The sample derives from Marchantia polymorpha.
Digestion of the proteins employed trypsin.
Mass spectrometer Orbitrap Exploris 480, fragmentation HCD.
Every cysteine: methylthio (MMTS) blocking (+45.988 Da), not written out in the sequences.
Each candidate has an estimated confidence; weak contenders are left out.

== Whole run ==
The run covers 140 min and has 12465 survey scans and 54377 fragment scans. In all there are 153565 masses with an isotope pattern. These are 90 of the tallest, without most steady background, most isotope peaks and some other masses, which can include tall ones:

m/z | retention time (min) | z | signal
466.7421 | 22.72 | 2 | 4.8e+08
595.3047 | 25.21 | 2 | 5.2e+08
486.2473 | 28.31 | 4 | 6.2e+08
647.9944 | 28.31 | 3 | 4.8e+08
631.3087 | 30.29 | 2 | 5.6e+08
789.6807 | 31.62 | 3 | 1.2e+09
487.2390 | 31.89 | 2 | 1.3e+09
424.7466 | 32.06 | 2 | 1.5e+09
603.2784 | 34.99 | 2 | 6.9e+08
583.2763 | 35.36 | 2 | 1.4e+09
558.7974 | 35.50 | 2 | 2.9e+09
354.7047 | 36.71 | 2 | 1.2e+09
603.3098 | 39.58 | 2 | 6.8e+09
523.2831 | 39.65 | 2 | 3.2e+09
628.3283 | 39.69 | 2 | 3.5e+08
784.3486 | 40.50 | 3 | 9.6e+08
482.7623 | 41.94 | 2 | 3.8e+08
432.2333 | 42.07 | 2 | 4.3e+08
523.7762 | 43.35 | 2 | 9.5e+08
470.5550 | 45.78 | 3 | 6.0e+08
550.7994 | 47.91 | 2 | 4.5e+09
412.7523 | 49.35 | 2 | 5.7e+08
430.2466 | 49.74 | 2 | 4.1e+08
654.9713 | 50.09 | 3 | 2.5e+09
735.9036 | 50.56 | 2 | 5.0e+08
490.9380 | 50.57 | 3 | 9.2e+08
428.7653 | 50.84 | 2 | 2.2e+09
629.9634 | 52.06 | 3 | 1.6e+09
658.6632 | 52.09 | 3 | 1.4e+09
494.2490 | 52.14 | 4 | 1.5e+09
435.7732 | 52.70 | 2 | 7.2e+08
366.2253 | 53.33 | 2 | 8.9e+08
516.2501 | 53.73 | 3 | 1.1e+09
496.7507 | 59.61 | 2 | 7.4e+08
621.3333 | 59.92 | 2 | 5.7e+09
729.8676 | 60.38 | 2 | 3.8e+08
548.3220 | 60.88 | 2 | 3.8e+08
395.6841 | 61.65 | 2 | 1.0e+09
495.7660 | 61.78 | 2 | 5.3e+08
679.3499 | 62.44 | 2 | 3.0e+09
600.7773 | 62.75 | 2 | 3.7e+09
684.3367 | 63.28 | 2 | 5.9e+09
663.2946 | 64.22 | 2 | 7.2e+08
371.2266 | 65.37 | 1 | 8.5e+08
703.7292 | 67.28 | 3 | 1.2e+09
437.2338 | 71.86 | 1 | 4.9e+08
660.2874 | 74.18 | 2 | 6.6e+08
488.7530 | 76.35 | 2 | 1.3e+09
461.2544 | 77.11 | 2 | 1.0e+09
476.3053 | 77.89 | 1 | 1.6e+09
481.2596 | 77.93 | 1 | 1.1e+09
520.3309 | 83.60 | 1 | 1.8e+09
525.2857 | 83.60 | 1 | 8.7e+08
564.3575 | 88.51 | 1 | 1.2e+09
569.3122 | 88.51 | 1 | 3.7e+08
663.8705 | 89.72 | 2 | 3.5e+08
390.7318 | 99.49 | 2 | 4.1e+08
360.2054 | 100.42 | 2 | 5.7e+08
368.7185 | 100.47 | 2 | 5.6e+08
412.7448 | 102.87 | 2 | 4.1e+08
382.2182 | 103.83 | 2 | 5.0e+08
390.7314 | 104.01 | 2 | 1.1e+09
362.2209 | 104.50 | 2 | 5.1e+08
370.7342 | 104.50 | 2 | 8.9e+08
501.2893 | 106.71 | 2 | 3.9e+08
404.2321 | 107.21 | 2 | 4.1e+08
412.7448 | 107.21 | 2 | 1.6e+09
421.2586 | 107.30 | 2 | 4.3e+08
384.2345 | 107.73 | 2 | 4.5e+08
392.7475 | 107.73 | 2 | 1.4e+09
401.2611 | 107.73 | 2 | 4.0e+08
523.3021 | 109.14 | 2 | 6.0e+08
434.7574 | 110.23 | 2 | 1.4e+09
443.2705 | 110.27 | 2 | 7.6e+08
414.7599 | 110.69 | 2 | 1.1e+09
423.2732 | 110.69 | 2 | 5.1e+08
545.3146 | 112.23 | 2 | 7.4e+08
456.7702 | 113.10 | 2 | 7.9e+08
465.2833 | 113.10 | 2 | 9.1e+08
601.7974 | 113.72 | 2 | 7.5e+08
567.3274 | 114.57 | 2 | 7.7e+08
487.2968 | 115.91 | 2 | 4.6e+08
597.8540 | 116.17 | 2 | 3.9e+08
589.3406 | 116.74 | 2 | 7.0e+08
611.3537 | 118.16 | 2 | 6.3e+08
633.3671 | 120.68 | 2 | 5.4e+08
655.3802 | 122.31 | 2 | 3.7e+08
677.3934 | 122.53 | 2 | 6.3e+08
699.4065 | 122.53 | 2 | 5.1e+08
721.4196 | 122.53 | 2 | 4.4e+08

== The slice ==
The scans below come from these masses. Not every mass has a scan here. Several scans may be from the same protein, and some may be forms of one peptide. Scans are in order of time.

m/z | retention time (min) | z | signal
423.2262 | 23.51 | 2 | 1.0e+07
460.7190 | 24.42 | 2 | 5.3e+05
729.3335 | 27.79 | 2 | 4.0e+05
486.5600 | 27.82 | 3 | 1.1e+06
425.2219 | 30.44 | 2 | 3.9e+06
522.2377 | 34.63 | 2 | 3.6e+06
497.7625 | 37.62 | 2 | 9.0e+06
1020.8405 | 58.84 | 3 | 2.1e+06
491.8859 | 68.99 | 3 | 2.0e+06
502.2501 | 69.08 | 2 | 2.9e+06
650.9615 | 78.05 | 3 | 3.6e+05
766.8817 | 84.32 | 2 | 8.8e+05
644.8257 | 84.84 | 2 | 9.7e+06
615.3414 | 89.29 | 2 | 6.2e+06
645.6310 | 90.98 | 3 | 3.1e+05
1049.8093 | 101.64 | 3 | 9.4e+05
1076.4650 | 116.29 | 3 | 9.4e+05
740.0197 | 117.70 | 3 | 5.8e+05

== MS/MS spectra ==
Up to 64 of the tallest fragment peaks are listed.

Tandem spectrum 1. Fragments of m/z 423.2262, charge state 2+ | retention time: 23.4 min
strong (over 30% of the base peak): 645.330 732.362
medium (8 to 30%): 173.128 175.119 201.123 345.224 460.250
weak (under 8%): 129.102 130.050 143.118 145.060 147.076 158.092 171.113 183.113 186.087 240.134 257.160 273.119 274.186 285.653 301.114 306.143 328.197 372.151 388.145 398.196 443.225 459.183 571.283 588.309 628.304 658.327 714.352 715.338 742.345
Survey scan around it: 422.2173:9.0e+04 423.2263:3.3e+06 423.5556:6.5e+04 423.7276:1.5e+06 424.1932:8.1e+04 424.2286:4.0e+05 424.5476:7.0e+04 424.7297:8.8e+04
Identified fragments:
175.119 → y1+
274.186 → y2+
345.224 → y3+
460.250 → y4+
588.309 → y5+
645.330 → y6+
732.362 → y7+
201.123 → b2+
158.092 → y1-NH3+
257.160 → y2-NH3+
328.197 → y3-NH3+
443.225 → y4-NH3+
571.283 → y5-NH3+
285.653 → y5-H2O++
628.304 → y6-NH3+
714.352 → y7-H2O+
715.338 → y7-NH3+
183.113 → b2-H2O+
240.134 → b3-H2O+
173.128 → a2+
143.118 → internal AV-CO
145.060 → internal SG
171.113 → internal AV
186.087 → internal GQ
273.119 → internal SGQ
301.114 → internal GQD
372.151 → internal GQDA
388.145 → internal SGQD
Candidate: ISGQDAVR - 99%
Source protein: VHS domain-containing protein (AXG93_638s1330, A0A176W539)

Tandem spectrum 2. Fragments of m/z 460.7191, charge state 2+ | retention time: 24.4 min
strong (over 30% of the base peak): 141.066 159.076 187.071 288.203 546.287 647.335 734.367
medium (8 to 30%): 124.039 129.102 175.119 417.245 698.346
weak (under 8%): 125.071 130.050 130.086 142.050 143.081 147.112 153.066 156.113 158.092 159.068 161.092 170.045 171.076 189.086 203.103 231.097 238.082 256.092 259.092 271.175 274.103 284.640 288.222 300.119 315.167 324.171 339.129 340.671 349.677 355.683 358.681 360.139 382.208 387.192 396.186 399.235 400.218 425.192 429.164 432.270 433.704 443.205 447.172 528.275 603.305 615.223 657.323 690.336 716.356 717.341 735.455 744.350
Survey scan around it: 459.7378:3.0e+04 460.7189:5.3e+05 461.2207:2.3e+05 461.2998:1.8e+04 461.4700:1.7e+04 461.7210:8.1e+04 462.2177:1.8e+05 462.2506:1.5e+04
Identified fragments:
175.119 → y1+
288.203 → y2+
417.245 → y3+
546.287 → y4+
647.335 → y5+
324.171 → y5++
734.367 → y6+
187.071 → b2+
274.103 → b3+
158.092 → y1-NH3+
271.175 → y2-NH3+
399.235 → y3-H2O+
400.218 → y3-NH3+
528.275 → y4-H2O+
315.167 → y5-H2O++
716.356 → y6-H2O+
717.341 → y6-NH3+
358.681 → y6-H2O++
256.092 → b3-H2O+
615.223 → b6-H2O+
159.076 → a2+
161.092 → internal ST-CO
171.076 → internal ST-H2O
189.086 → internal ST
203.103 → internal TE-CO
231.097 → internal TE
259.092 → internal EE
360.139 → internal TEE
447.172 → internal ESTE
Candidate: GESTEELR - 99%
Source protein: VHS domain-containing protein (AXG93_638s1330, A0A176W539)

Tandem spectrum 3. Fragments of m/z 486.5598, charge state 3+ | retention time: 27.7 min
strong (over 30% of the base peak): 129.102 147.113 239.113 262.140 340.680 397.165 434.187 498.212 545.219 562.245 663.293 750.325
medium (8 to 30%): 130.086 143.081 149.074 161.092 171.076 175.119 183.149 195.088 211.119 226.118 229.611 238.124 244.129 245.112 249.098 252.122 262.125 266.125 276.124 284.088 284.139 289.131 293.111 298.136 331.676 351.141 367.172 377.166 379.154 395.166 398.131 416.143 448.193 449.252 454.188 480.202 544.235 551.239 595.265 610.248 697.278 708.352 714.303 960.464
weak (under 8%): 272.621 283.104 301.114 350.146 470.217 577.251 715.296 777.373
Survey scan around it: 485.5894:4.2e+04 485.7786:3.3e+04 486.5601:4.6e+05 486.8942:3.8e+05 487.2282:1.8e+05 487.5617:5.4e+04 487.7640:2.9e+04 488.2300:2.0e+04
Identified fragments:
147.113 → y1+
262.140 → y2+
377.166 → y3+
434.187 → y4+
562.245 → y5+
663.293 → y6+
750.325 → y7+
960.464 → y9+
397.165 → b3+
498.212 → b4+
595.265 → b5+
298.136 → b5++
708.352 → b6+
129.102 → y1-H2O+
130.086 → y1-NH3+
244.129 → y2-H2O+
245.112 → y2-NH3+
544.235 → y5-H2O+
545.219 → y5-NH3+
272.621 → y5-H2O++
379.154 → b3-H2O+
480.202 → b4-H2O+
577.251 → b5-H2O+
289.131 → b5-H2O++
777.373 → b7-H2O+
470.217 → a4+
211.119 → internal HT-CO
239.113 → internal HT
266.125 → internal QH
301.114 → internal QGD
367.172 → internal QHT
416.143 → internal QGDD
449.252 → internal HTPL
Candidate: MQHTPLSTQGDDK - 99%
Source protein: VHS domain-containing protein (AXG93_638s1330, A0A176W539)

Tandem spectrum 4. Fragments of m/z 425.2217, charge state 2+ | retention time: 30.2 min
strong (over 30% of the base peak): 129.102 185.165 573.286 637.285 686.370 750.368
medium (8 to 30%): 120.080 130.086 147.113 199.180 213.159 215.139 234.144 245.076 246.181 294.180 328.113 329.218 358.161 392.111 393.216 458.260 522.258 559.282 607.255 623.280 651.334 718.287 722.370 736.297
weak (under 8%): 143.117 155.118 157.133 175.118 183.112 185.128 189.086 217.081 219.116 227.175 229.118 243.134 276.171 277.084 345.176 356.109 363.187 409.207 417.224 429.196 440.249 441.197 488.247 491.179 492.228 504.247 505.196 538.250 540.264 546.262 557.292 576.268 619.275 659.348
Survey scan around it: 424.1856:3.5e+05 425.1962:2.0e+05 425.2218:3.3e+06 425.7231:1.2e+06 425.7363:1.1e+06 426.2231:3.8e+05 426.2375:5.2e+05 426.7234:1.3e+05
Identified fragments:
147.113 → y1+
246.181 → y2+
393.216 → y3+
522.258 → y4+
637.285 → y5+
750.368 → y6+
213.159 → b2+
129.102 → y1-H2O+
130.086 → y1-NH3+
329.218 → y3-CH4SO+
458.260 → y4-CH4SO+
504.247 → y4-H2O+
573.286 → y5-CH4SO+
619.275 → y5-H2O+
686.370 → y6-CH4SO+
540.264 → b5-CH4SO+
185.165 → a2+
358.161 → internal LDE
392.111 → internal DEM(ox)
491.179 → internal DEM(ox)V
505.196 → internal LDEM(ox)
Candidate: VLDEM(ox)VK - 99%
Source protein: VHS domain-containing protein (AXG93_638s1330, A0A176W539)
Probably mixed in: KALEDFK [z=2] - y2+ 294.180, y3+ 409.207, y4+ 538.250, b5+ 557.292, y5+ 651.334, y6+ 722.370

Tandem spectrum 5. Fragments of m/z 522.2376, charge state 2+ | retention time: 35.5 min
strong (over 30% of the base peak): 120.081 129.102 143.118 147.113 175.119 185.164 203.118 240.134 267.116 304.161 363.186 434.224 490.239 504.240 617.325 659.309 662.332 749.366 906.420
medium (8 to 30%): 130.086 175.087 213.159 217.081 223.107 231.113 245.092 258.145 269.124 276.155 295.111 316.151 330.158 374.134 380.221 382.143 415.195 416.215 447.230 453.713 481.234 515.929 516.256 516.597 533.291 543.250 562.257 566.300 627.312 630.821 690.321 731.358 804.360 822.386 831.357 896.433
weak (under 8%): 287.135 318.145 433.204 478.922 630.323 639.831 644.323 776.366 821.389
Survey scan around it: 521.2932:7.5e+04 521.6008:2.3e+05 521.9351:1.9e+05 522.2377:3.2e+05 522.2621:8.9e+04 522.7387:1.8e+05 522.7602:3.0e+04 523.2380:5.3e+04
Identified fragments:
147.113 → y1+
276.155 → y2+
363.186 → y3+
434.224 → y4+
533.291 → y5+
662.332 → y6+
749.366 → y7+
896.433 → y8+
295.111 → b2+
382.143 → b3+
129.102 → y1-H2O+
130.086 → y1-NH3+
258.145 → y2-H2O+
416.215 → y4-H2O+
644.323 → y6-H2O+
731.358 → y7-H2O+
231.113 → b2-CH4SO+
318.145 → b3-CH4SO+
267.116 → a2+
490.239 → parent-CH4SO++
316.151 → internal SEV
120.081 → immonium F
Candidate: M(ox)FSEVASEK - 99%
Source protein: VHS domain-containing protein (AXG93_638s1330, A0A176W539)

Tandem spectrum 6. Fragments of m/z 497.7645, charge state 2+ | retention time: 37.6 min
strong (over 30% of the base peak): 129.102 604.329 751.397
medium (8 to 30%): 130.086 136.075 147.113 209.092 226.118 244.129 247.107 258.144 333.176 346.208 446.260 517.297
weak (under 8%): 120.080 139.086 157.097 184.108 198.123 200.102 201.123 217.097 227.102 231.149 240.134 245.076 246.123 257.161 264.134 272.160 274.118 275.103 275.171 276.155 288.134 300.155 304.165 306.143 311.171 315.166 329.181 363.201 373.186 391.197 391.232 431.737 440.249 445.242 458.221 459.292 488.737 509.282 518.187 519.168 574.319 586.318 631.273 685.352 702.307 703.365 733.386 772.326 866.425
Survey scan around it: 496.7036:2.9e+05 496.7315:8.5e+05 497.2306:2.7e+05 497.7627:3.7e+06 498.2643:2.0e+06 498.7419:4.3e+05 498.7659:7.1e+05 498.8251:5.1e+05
Identified fragments:
147.113 → y1+
276.155 → y2+
333.176 → y3+
446.260 → y4+
517.297 → y5+
604.329 → y6+
751.397 → y7+
440.249 → y8++
244.129 → b2+
391.197 → b3+
129.102 → y1-H2O+
130.086 → y1-NH3+
258.144 → y2-H2O+
315.166 → y3-H2O+
586.318 → y6-H2O+
733.386 → y7-H2O+
431.737 → y8-NH3++
226.118 → b2-H2O+
227.102 → b2-NH3+
373.186 → b3-H2O+
363.201 → a3+
272.160 → internal SAL
288.134 → internal FSA-H2O
300.155 → internal LGE
306.143 → internal FSA
329.181 → internal SALG
120.080 → immonium F
Candidate: DKFSALGEK - 99%
Source protein: VHS domain-containing protein (AXG93_638s1330, A0A176W539)

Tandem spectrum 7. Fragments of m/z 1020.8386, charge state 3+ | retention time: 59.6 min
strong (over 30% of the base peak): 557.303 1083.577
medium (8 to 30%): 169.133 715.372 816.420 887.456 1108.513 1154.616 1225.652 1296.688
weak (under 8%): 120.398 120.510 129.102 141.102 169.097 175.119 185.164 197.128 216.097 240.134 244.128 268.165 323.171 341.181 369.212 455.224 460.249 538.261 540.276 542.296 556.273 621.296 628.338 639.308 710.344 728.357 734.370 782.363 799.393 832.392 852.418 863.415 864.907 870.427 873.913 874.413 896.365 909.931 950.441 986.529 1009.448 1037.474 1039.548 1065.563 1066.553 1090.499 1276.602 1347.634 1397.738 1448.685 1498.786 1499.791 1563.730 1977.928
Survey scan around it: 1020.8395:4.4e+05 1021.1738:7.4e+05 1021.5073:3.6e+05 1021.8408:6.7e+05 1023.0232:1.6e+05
Identified fragments:
175.119 → y1+
460.249 → y4+
557.303 → y5+
628.338 → y6+
715.372 → y7+
816.420 → y8+
887.456 → y9+
986.529 → y10+
1083.577 → y11+
542.296 → y11++
1154.616 → y12+
1225.652 → y13+
1296.688 → y14+
1397.738 → y15+
1498.786 → y16+
734.370 → b6+
863.415 → b7+
950.441 → b8+
1037.474 → b9+
1108.513 → b10+
1276.602 → b12+
1347.634 → b13+
1448.685 → b14+
832.392 → b16++
1977.928 → b20+
540.276 → y5-NH3+
799.393 → y8-NH3+
870.427 → y9-NH3+
1065.563 → y11-H2O+
1066.553 → y11-NH3+
1090.499 → b10-H2O+
873.913 → b17-H2O++
185.164 → a2+
141.102 → internal AP-CO
169.097 → internal AP
169.133 → internal PV-CO
197.128 → internal PV
216.097 → internal TN
240.134 → internal APA
244.128 → internal DK
268.165 → internal APV
341.181 → internal PAAT
369.212 → internal PVAT
455.224 → internal PAATN
556.273 → internal PAATNT
874.413 → b17-H2O++ isotope
1499.791 → y16+ isotope
Candidate: VLDKYDESSAPAATNTTAAAPVATSAPPSTR - 99%
Source protein: VHS domain-containing protein (AXG93_638s1330, A0A176W539)

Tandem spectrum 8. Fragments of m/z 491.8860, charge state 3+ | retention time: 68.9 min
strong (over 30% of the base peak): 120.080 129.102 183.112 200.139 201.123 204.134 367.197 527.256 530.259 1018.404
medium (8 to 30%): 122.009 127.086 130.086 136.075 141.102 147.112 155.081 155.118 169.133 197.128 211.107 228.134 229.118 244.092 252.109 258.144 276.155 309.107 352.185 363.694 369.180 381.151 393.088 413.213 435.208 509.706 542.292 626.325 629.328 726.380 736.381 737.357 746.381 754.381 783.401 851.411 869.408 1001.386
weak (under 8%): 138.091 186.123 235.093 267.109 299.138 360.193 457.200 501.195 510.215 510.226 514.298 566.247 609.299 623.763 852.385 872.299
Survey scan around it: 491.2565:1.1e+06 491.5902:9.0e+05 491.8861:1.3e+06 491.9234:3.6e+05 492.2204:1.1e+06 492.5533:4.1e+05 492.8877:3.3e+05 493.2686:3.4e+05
Identified fragments:
147.112 → y1+
276.155 → y2+
413.213 → y3+
527.256 → y4+
626.325 → y5+
754.381 → y6+
869.408 → y7+
435.208 → y7++
1018.404 → y8+
509.706 → y8++
566.247 → y9++
623.763 → y10++
228.134 → b2+
129.102 → y1-H2O+
130.086 → y1-NH3+
258.144 → y2-H2O+
510.226 → y4-NH3+
609.299 → y5-NH3+
737.357 → y6-NH3+
369.180 → y6-NH3++
852.385 → y7-NH3+
1001.386 → y8-NH3+
501.195 → y8-NH3++
211.107 → b2-NH3+
200.139 → a2+
381.151 → internal NHE
393.088 → internal CDQ
457.200 → internal DQVN
Candidate: NLDLCDQVNHEK - 99%
Source protein: VHS domain-containing protein (AXG93_638s1330, A0A176W539)
Probably mixed in: KIGEGGFGPVYYGK [z=3] - y2+ 204.134, y3+ 367.197, y4+ 530.259, b6+ 542.292, y5+ 629.328, y6+ 726.380, b8+ 746.381, y7+ 783.401

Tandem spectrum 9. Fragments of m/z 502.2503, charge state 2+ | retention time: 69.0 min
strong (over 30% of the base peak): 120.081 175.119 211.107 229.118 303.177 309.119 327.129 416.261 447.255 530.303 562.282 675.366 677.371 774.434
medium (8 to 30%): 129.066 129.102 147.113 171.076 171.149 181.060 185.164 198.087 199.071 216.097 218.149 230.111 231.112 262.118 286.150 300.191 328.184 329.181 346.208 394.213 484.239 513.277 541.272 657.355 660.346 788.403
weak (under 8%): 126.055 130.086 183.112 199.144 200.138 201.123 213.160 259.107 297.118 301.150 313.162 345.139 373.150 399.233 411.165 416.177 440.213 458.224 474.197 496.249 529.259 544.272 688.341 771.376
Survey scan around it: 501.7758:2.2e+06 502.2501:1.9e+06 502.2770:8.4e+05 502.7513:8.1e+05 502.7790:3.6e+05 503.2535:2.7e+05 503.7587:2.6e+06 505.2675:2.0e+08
Identified fragments:
175.119 → y1+
303.177 → y2+
416.261 → y3+
530.303 → y4+
677.371 → y5+
199.071 → b2+
327.129 → b3+
474.197 → b4+
286.150 → y2-NH3+
399.233 → y3-NH3+
513.277 → y4-NH3+
660.346 → y5-NH3+
788.403 → y6-NH3+
181.060 → b2-H2O+
309.119 → b3-H2O+
171.076 → a2+
198.087 → internal SQ-H2O
216.097 → internal SQ
262.118 → internal FN
120.081 → immonium F
Candidate: (pyro)-QSQFNLQR - 99%
Source protein: VHS domain-containing protein (AXG93_638s1330, A0A176W539)

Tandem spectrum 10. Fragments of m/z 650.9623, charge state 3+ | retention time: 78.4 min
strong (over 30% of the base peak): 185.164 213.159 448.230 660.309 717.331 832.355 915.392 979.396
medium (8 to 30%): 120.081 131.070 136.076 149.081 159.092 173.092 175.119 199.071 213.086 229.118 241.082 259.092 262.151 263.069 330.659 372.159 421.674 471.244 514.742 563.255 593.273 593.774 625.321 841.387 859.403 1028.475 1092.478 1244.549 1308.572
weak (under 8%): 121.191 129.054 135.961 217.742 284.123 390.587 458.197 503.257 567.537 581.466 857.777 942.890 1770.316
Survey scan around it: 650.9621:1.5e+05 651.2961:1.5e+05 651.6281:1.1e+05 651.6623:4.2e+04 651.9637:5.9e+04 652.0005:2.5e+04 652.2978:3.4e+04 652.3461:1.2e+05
Identified fragments:
175.119 → y1+
262.151 → y2+
448.230 → y3+
563.255 → y4+
660.309 → y5+
330.659 → y5++
717.331 → y6+
832.355 → y7+
979.396 → y8+
1092.478 → y9+
213.159 → b2+
471.244 → b4+
859.403 → b8+
915.392 → y8-CH4SO+
1028.475 → y9-CH4SO+
1244.549 → y11-CH4SO+
625.321 → b6-H2O+
841.387 → b8-H2O+
185.164 → a2+
173.092 → internal AT
213.086 → internal PD
229.118 → internal VE
241.082 → internal EE-H2O
259.092 → internal EE
263.069 → internal M(ox)D
159.092 → immonium W
Candidate: IVEEATSEIM(ox)DGPDWSR - 99%
Source protein: VHS domain-containing protein (AXG93_638s1330, A0A176W539)

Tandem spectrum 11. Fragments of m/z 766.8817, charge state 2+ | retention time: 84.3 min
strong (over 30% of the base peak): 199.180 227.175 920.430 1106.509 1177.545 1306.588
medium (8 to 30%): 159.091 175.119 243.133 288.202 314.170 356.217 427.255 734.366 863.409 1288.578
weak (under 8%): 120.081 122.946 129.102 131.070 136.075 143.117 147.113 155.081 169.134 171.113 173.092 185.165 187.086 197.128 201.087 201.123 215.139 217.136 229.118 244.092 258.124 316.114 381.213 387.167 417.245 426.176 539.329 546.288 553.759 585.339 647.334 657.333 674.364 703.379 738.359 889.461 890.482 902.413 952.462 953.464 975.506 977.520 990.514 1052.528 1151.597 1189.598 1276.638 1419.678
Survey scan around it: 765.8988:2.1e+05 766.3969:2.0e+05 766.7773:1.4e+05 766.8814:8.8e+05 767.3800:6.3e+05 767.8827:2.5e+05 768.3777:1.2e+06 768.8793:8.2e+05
Compared with scan 2, the neutral mass is about 612.33 Da heavier. Recurring here: scan 2's y1+, y2+, y3+, y4+, y5+ and y6+.
Identified fragments:
175.119 → y1+
288.202 → y2+
417.245 → y3+
546.288 → y4+
647.334 → y5+
734.366 → y6+
863.409 → y7+
920.430 → y8+
1106.509 → y9+
553.759 → y9++
1177.545 → y10+
1306.588 → y11+
1419.678 → y12+
227.175 → b2+
356.217 → b3+
427.255 → b4+
902.413 → y8-H2O+
1288.578 → y11-H2O+
199.180 → a2+
173.092 → internal EA-CO
201.087 → internal EA
215.139 → internal IE-CO
243.133 → internal IE
258.124 → internal AW
314.170 → internal IEA
387.167 → internal EAW
159.091 → immonium W
Candidate: LIEAWGESTEELR - 99%
Source protein: VHS domain-containing protein (AXG93_638s1330, A0A176W539)

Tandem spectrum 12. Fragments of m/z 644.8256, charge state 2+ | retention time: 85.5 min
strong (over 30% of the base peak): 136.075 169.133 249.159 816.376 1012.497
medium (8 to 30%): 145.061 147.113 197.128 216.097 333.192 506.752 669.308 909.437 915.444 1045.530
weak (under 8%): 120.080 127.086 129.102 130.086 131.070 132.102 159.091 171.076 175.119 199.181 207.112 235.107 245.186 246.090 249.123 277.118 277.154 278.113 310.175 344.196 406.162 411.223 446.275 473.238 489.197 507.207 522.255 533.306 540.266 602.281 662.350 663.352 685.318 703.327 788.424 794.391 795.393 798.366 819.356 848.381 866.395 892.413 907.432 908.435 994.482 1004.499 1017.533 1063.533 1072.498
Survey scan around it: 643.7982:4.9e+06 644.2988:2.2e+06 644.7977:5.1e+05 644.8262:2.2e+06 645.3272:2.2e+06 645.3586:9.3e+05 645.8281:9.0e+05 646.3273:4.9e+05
Identified fragments:
147.113 → y1+
310.175 → y2+
411.223 → y3+
540.266 → y4+
669.308 → y5+
816.376 → y6+
915.444 → y7+
1012.497 → y8+
506.752 → y8++
277.154 → b2+
129.102 → y1-H2O+
130.086 → y1-NH3+
522.255 → y4-H2O+
798.366 → y6-H2O+
994.482 → y8-H2O+
249.159 → a2+
169.133 → internal PV-CO
197.128 → internal PV
249.123 → internal FE-CO
277.118 → internal FE
344.196 → internal PVF
406.162 → internal FEE
473.238 → internal PVFE
507.207 → internal FEET
602.281 → internal PVFEE
703.327 → internal PVFEET
120.080 → immonium F
136.075 → immonium Y
Candidate: YLPVFEETYK - 99%
Source protein: VHS domain-containing protein (AXG93_638s1330, A0A176W539)
Probably mixed in: SGAYNMESLWK [z=2] - b2+ 145.061, b3+ 216.097, y2+ 333.192, y3+ 446.275, y4+ 533.306, y5+ 662.350, y7+ 907.432

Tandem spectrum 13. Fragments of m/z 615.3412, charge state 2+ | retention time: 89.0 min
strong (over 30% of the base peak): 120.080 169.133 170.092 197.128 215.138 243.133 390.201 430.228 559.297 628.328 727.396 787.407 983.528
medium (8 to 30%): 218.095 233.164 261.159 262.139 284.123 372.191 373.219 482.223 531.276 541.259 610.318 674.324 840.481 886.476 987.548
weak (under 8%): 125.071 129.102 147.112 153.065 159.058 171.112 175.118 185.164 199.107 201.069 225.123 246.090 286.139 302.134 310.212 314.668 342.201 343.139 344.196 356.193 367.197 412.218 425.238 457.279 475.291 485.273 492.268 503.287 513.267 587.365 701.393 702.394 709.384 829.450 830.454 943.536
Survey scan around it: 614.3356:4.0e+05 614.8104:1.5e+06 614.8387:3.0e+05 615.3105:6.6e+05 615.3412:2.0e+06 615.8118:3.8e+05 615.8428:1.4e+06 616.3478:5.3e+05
Identified fragments:
147.112 → y1+
262.139 → y2+
430.228 → y4+
531.276 → y5+
628.328 → y6+
314.668 → y6++
727.396 → y7+
840.481 → y8+
987.548 → y9+
243.133 → b2+
390.201 → b3+
503.287 → b4+
129.102 → y1-H2O+
412.218 → y4-H2O+
513.267 → y5-H2O+
610.318 → y6-H2O+
709.384 → y7-H2O+
225.123 → b2-H2O+
372.191 → b3-H2O+
485.273 → b4-H2O+
215.138 → a2+
475.291 → a4+
169.133 → internal VP-CO
171.112 → internal PT-CO
197.128 → internal VP
199.107 → internal PT
233.164 → internal LF-CO
261.159 → internal LF
284.123 → internal PAD
310.212 → internal LVP
367.197 → internal PTPA
457.279 → internal FLVP
482.223 → internal PTPAD
120.080 → immonium F
Candidate: ELFLVPTPADK - 99%
Source protein: VHS domain-containing protein (AXG93_638s1330, A0A176W539)
Probably mixed in: NMPVIDWPTR [z=2] - y1+ 175.118, b2+ 246.090, y3+ 373.219, y4+ 559.297, y5+ 674.324, y6+ 787.407, y7+ 886.476, y8+ 983.528

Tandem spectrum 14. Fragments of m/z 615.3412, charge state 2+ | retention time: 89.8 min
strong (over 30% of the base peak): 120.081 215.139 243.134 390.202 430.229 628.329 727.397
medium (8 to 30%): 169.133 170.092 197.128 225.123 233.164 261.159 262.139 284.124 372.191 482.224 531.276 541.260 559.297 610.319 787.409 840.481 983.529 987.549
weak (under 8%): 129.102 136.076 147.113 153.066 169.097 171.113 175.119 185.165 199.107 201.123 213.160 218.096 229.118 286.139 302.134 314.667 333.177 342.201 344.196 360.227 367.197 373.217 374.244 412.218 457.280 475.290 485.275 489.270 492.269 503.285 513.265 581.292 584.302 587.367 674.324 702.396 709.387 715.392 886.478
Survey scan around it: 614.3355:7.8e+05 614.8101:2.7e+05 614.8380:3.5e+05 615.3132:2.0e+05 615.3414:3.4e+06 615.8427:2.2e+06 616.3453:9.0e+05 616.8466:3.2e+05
The same precursor as scan 13. Recurring here: scan 13's y2+, y4+, y5+, y6+, y6++, y7+, y8+ and y9+.
Identified fragments:
147.113 → y1+
262.139 → y2+
333.177 → y3+
430.229 → y4+
531.276 → y5+
628.329 → y6+
314.667 → y6++
727.397 → y7+
840.481 → y8+
987.549 → y9+
243.134 → b2+
390.202 → b3+
503.285 → b4+
129.102 → y1-H2O+
412.218 → y4-H2O+
513.265 → y5-H2O+
610.319 → y6-H2O+
709.387 → y7-H2O+
225.123 → b2-H2O+
372.191 → b3-H2O+
485.275 → b4-H2O+
215.139 → a2+
475.290 → a4+
169.097 → internal PA
169.133 → internal VP-CO
171.113 → internal PT-CO
185.165 → internal LV-CO
197.128 → internal VP
199.107 → internal PT
213.160 → internal LV
233.164 → internal LF-CO
261.159 → internal LF
284.124 → internal PAD
360.227 → internal FLV
367.197 → internal PTPA
374.244 → internal LFL
457.280 → internal FLVP
482.224 → internal PTPAD
120.081 → immonium F
Candidate: ELFLVPTPADK - 99%
Source protein: VHS domain-containing protein (AXG93_638s1330, A0A176W539)

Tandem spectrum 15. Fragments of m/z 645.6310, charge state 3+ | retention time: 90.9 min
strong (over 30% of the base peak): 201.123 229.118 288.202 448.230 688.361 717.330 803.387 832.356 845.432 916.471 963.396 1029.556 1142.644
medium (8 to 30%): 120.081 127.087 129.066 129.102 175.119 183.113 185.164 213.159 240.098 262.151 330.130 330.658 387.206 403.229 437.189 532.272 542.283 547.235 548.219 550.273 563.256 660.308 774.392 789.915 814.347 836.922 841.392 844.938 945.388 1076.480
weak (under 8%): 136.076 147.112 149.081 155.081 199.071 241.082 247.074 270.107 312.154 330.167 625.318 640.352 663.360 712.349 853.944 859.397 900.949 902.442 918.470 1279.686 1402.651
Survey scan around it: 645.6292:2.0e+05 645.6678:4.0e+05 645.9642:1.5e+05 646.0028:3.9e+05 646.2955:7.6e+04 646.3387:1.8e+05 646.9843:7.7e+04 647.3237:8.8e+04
Against scan 10, this peptide measures about 15.99 Da lighter. Recurring here: that scan's y1+, y2+, y3+, y4+, y5+, y5++, y6+ and y7+. Shifted by that mass: that scan's y8+ to 963.396, y9+ to 1076.480.
Identified fragments:
175.119 → y1+
262.151 → y2+
448.230 → y3+
563.256 → y4+
660.308 → y5+
330.658 → y5++
717.330 → y6+
832.356 → y7+
963.396 → y8+
1076.480 → y9+
213.159 → b2+
542.283 → b5+
859.397 → b8+
814.347 → y7-H2O+
945.388 → y8-H2O+
625.318 → b6-H2O+
712.349 → b7-H2O+
841.392 → b8-H2O+
185.164 → a2+
270.107 → internal DGP
312.154 → internal SEI-H2O
330.130 → internal EEA
330.167 → internal SEI
Candidate: IVEEATSEIMDGPDWSR - 99%
Source protein: VHS domain-containing protein (AXG93_638s1330, A0A176W539)
Probably mixed in: VEQGGANHILLDGVEDLR [z=3] - b2+ 229.118, y2+ 288.202, y3+ 403.229, y4+ 532.272, y6+ 688.361, y7+ 803.387, y8+ 916.471, y9+ 1029.556, y10+ 1142.644

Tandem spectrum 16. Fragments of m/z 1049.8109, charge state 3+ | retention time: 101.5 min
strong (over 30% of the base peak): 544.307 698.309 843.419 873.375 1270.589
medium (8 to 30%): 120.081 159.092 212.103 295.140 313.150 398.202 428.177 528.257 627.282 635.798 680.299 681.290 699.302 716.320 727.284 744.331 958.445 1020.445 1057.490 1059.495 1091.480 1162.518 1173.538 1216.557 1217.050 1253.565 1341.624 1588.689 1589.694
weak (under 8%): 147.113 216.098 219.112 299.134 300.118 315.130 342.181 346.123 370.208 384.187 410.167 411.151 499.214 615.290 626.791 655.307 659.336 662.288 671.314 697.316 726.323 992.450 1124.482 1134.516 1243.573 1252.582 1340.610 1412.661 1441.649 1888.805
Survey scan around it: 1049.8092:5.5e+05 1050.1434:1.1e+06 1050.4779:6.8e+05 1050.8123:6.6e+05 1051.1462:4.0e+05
Identified fragments:
147.113 → y1+
544.307 → y5+
659.336 → y6+
843.419 → y8+
958.445 → y9+
1059.495 → y10+
1173.538 → y11+
1270.589 → y12+
635.798 → y12++
1341.624 → y13+
671.314 → y13++
1412.661 → y14+
1216.557 → y22++
716.320 → b8+
1057.490 → b11+
1243.573 → b12+
1588.689 → b15+
1252.582 → y12-H2O+
1253.565 → y12-NH3+
626.791 → y12-H2O++
315.130 → b4-H2O+
698.309 → b8-H2O+
1441.649 → b14-H2O+
212.103 → internal PN
216.098 → internal NT
219.112 → internal FA
295.140 → internal PNT-H2O
299.134 → internal SPN
300.118 → internal DPS
313.150 → internal PNT
342.181 → internal PPF
346.123 → internal SEE
384.187 → internal PNTA
398.202 → internal PSNV
428.177 → internal PNTD
528.257 → internal PPFW
615.290 → internal PPFWS
744.331 → internal PPFWSE
120.081 → immonium F
159.092 → immonium W
1217.050 → y22++ isotope
1589.694 → b15+ isotope
Candidate: GTSSPNTAPPFWSEEFAAPNTDPSDPSNVK - 90%
Source protein: VHS domain-containing protein (AXG93_638s1330, A0A176W539)

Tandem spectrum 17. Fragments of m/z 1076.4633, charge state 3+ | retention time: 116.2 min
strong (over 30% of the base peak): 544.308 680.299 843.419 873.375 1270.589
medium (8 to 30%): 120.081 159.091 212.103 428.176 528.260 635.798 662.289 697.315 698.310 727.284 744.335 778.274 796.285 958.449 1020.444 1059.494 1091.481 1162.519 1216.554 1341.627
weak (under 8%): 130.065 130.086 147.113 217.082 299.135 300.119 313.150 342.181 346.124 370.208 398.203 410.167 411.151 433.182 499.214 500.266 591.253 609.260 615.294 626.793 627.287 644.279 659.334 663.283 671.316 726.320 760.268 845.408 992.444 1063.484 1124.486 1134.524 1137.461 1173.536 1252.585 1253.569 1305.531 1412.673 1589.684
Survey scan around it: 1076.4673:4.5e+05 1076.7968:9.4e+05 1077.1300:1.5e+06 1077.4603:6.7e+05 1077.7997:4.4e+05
Compared with scan 16, the neutral mass is about 79.96 Da heavier. The peaks in common include scan 16's y10+, y11+, y12+, y12++, y13+, y13++, y14+ and y22++. Moved by the same mass: that scan's b8+ to 796.285, b11+ to 1137.461.
Identified fragments:
147.113 → y1+
544.308 → y5+
659.334 → y6+
843.419 → y8+
958.449 → y9+
1059.494 → y10+
1173.536 → y11+
1270.589 → y12+
635.798 → y12++
1341.627 → y13+
671.316 → y13++
1412.673 → y14+
1216.554 → y22++
796.285 → b8+
1137.461 → b11+
130.086 → y1-NH3+
1252.585 → y12-H2O+
1253.569 → y12-NH3+
626.793 → y12-H2O++
627.287 → y12-NH3++
698.310 → b8-H3PO4+
778.274 → b8-H2O+
1305.531 → b12-H2O+
212.103 → internal PN
217.082 → internal SE
299.135 → internal PSN
300.119 → internal DPS
313.150 → internal PNT
342.181 → internal PPF
346.124 → internal SEE
398.203 → internal PSNV
428.176 → internal PNTD
528.260 → internal PPFW
615.294 → internal PPFWS
744.335 → internal PPFWSE
120.081 → immonium F
159.091 → immonium W
Candidate: GTSS(ph)PNTAPPFWSEEFAAPNTDPSDPSNVK - 65% / GTS(ph)SPNTAPPFWSEEFAAPNTDPSDPSNVK - 15%
Too few site-determining ions to place the modification firmly.
Source protein: VHS domain-containing protein (AXG93_638s1330, A0A176W539), if the peptide is right

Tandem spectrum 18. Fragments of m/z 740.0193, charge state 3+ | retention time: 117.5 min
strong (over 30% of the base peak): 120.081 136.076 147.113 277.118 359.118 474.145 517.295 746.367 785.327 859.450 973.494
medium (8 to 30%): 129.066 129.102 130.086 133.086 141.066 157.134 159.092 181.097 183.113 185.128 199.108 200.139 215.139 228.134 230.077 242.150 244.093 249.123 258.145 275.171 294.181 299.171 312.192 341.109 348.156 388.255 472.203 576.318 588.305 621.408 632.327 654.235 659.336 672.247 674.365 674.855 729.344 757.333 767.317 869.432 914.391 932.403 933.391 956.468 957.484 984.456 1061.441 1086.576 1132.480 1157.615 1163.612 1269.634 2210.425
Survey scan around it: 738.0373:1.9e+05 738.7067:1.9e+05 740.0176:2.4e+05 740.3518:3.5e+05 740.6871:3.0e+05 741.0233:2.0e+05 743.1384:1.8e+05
Identified fragments:
147.113 → y1+
275.171 → y2+
388.255 → y3+
517.295 → y4+
632.327 → y5+
746.367 → y6+
859.450 → y7+
973.494 → y8+
1086.576 → y9+
1157.615 → y10+
129.066 → b2+
244.093 → b3+
359.118 → b4+
474.145 → b5+
672.247 → b7+
785.327 → b8+
932.403 → b9+
1061.441 → b10+
1132.480 → b11+
129.102 → y1-H2O+
130.086 → y1-NH3+
258.145 → y2-NH3+
729.344 → y6-NH3+
956.468 → y8-NH3+
1269.634 → y11-NH3+
341.109 → b4-H2O+
654.235 → b7-H2O+
767.317 → b8-H2O+
914.391 → b9-H2O+
757.333 → a8+
157.134 → internal AL-CO
181.097 → internal PT-H2O
185.128 → internal AL
199.108 → internal PT
200.139 → internal LN-CO
215.139 → internal TL
228.134 → internal LN
230.077 → internal ND
242.150 → internal LQ
249.123 → internal FE-CO
277.118 → internal FE
294.181 → internal PTL-H2O
299.171 → internal ALN
312.192 → internal PTL
348.156 → internal FEA
472.203 → internal LNDE
588.305 → internal PTLFE
659.336 → internal PTLFEA
120.081 → immonium F
Candidate: AGDDDPTLFEALNLNDELQK - 99%
Source protein: VHS domain-containing protein (AXG93_638s1330, A0A176W539)

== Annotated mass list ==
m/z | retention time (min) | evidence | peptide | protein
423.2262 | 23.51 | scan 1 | ISGQDAVR | VHS domain-containing protein (A0A176W539)
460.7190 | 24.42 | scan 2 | GESTEELR | VHS domain-containing protein (A0A176W539)
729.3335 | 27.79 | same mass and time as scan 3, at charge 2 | MQHTPLSTQGDDK | VHS domain-containing protein (A0A176W539)
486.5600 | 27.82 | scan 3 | MQHTPLSTQGDDK | VHS domain-containing protein (A0A176W539)
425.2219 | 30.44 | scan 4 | VLDEM(ox)VK | VHS domain-containing protein (A0A176W539)
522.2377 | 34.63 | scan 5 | M(ox)FSEVASEK | VHS domain-containing protein (A0A176W539)
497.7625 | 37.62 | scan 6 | DKFSALGEK | VHS domain-containing protein (A0A176W539)
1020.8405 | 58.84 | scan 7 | VLDKYDESSAPAATNTTAAAPVATSAPPSTR | VHS domain-containing protein (A0A176W539)
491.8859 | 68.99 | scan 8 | NLDLCDQVNHEK | VHS domain-containing protein (A0A176W539)
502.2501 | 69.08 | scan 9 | (pyro)-QSQFNLQR | VHS domain-containing protein (A0A176W539)
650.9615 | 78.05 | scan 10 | IVEEATSEIM(ox)DGPDWSR | VHS domain-containing protein (A0A176W539)
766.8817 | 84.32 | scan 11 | LIEAWGESTEELR | VHS domain-containing protein (A0A176W539)
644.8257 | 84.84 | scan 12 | YLPVFEETYK | VHS domain-containing protein (A0A176W539)
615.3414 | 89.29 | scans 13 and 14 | ELFLVPTPADK | VHS domain-containing protein (A0A176W539)
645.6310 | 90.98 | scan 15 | IVEEATSEIMDGPDWSR | VHS domain-containing protein (A0A176W539)
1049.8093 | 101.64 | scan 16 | GTSSPNTAPPFWSEEFAAPNTDPSDPSNVK | VHS domain-containing protein (A0A176W539)
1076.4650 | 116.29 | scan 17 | GTSS(ph)PNTAPPFWSEEFAAPNTDPSDPSNVK (uncertain) | VHS domain-containing protein (A0A176W539), if the peptide is right
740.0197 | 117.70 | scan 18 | AGDDDPTLFEALNLNDELQK | VHS domain-containing protein (A0A176W539)

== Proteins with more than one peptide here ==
- Scans 1, 2, 3, 4, 5, 6, 7, 8, 9, 10, 11, 12, 13, 14, 15, 16 and 18: 15 peptides of VHS domain-containing protein (AXG93_638s1330, A0A176W539). These scans cover residues 213-221, 246-293, 324-339, 357-379, 416-445, 485-492, 497-547 and 584-596 of its 614 residues. Scan 17 may belong here too.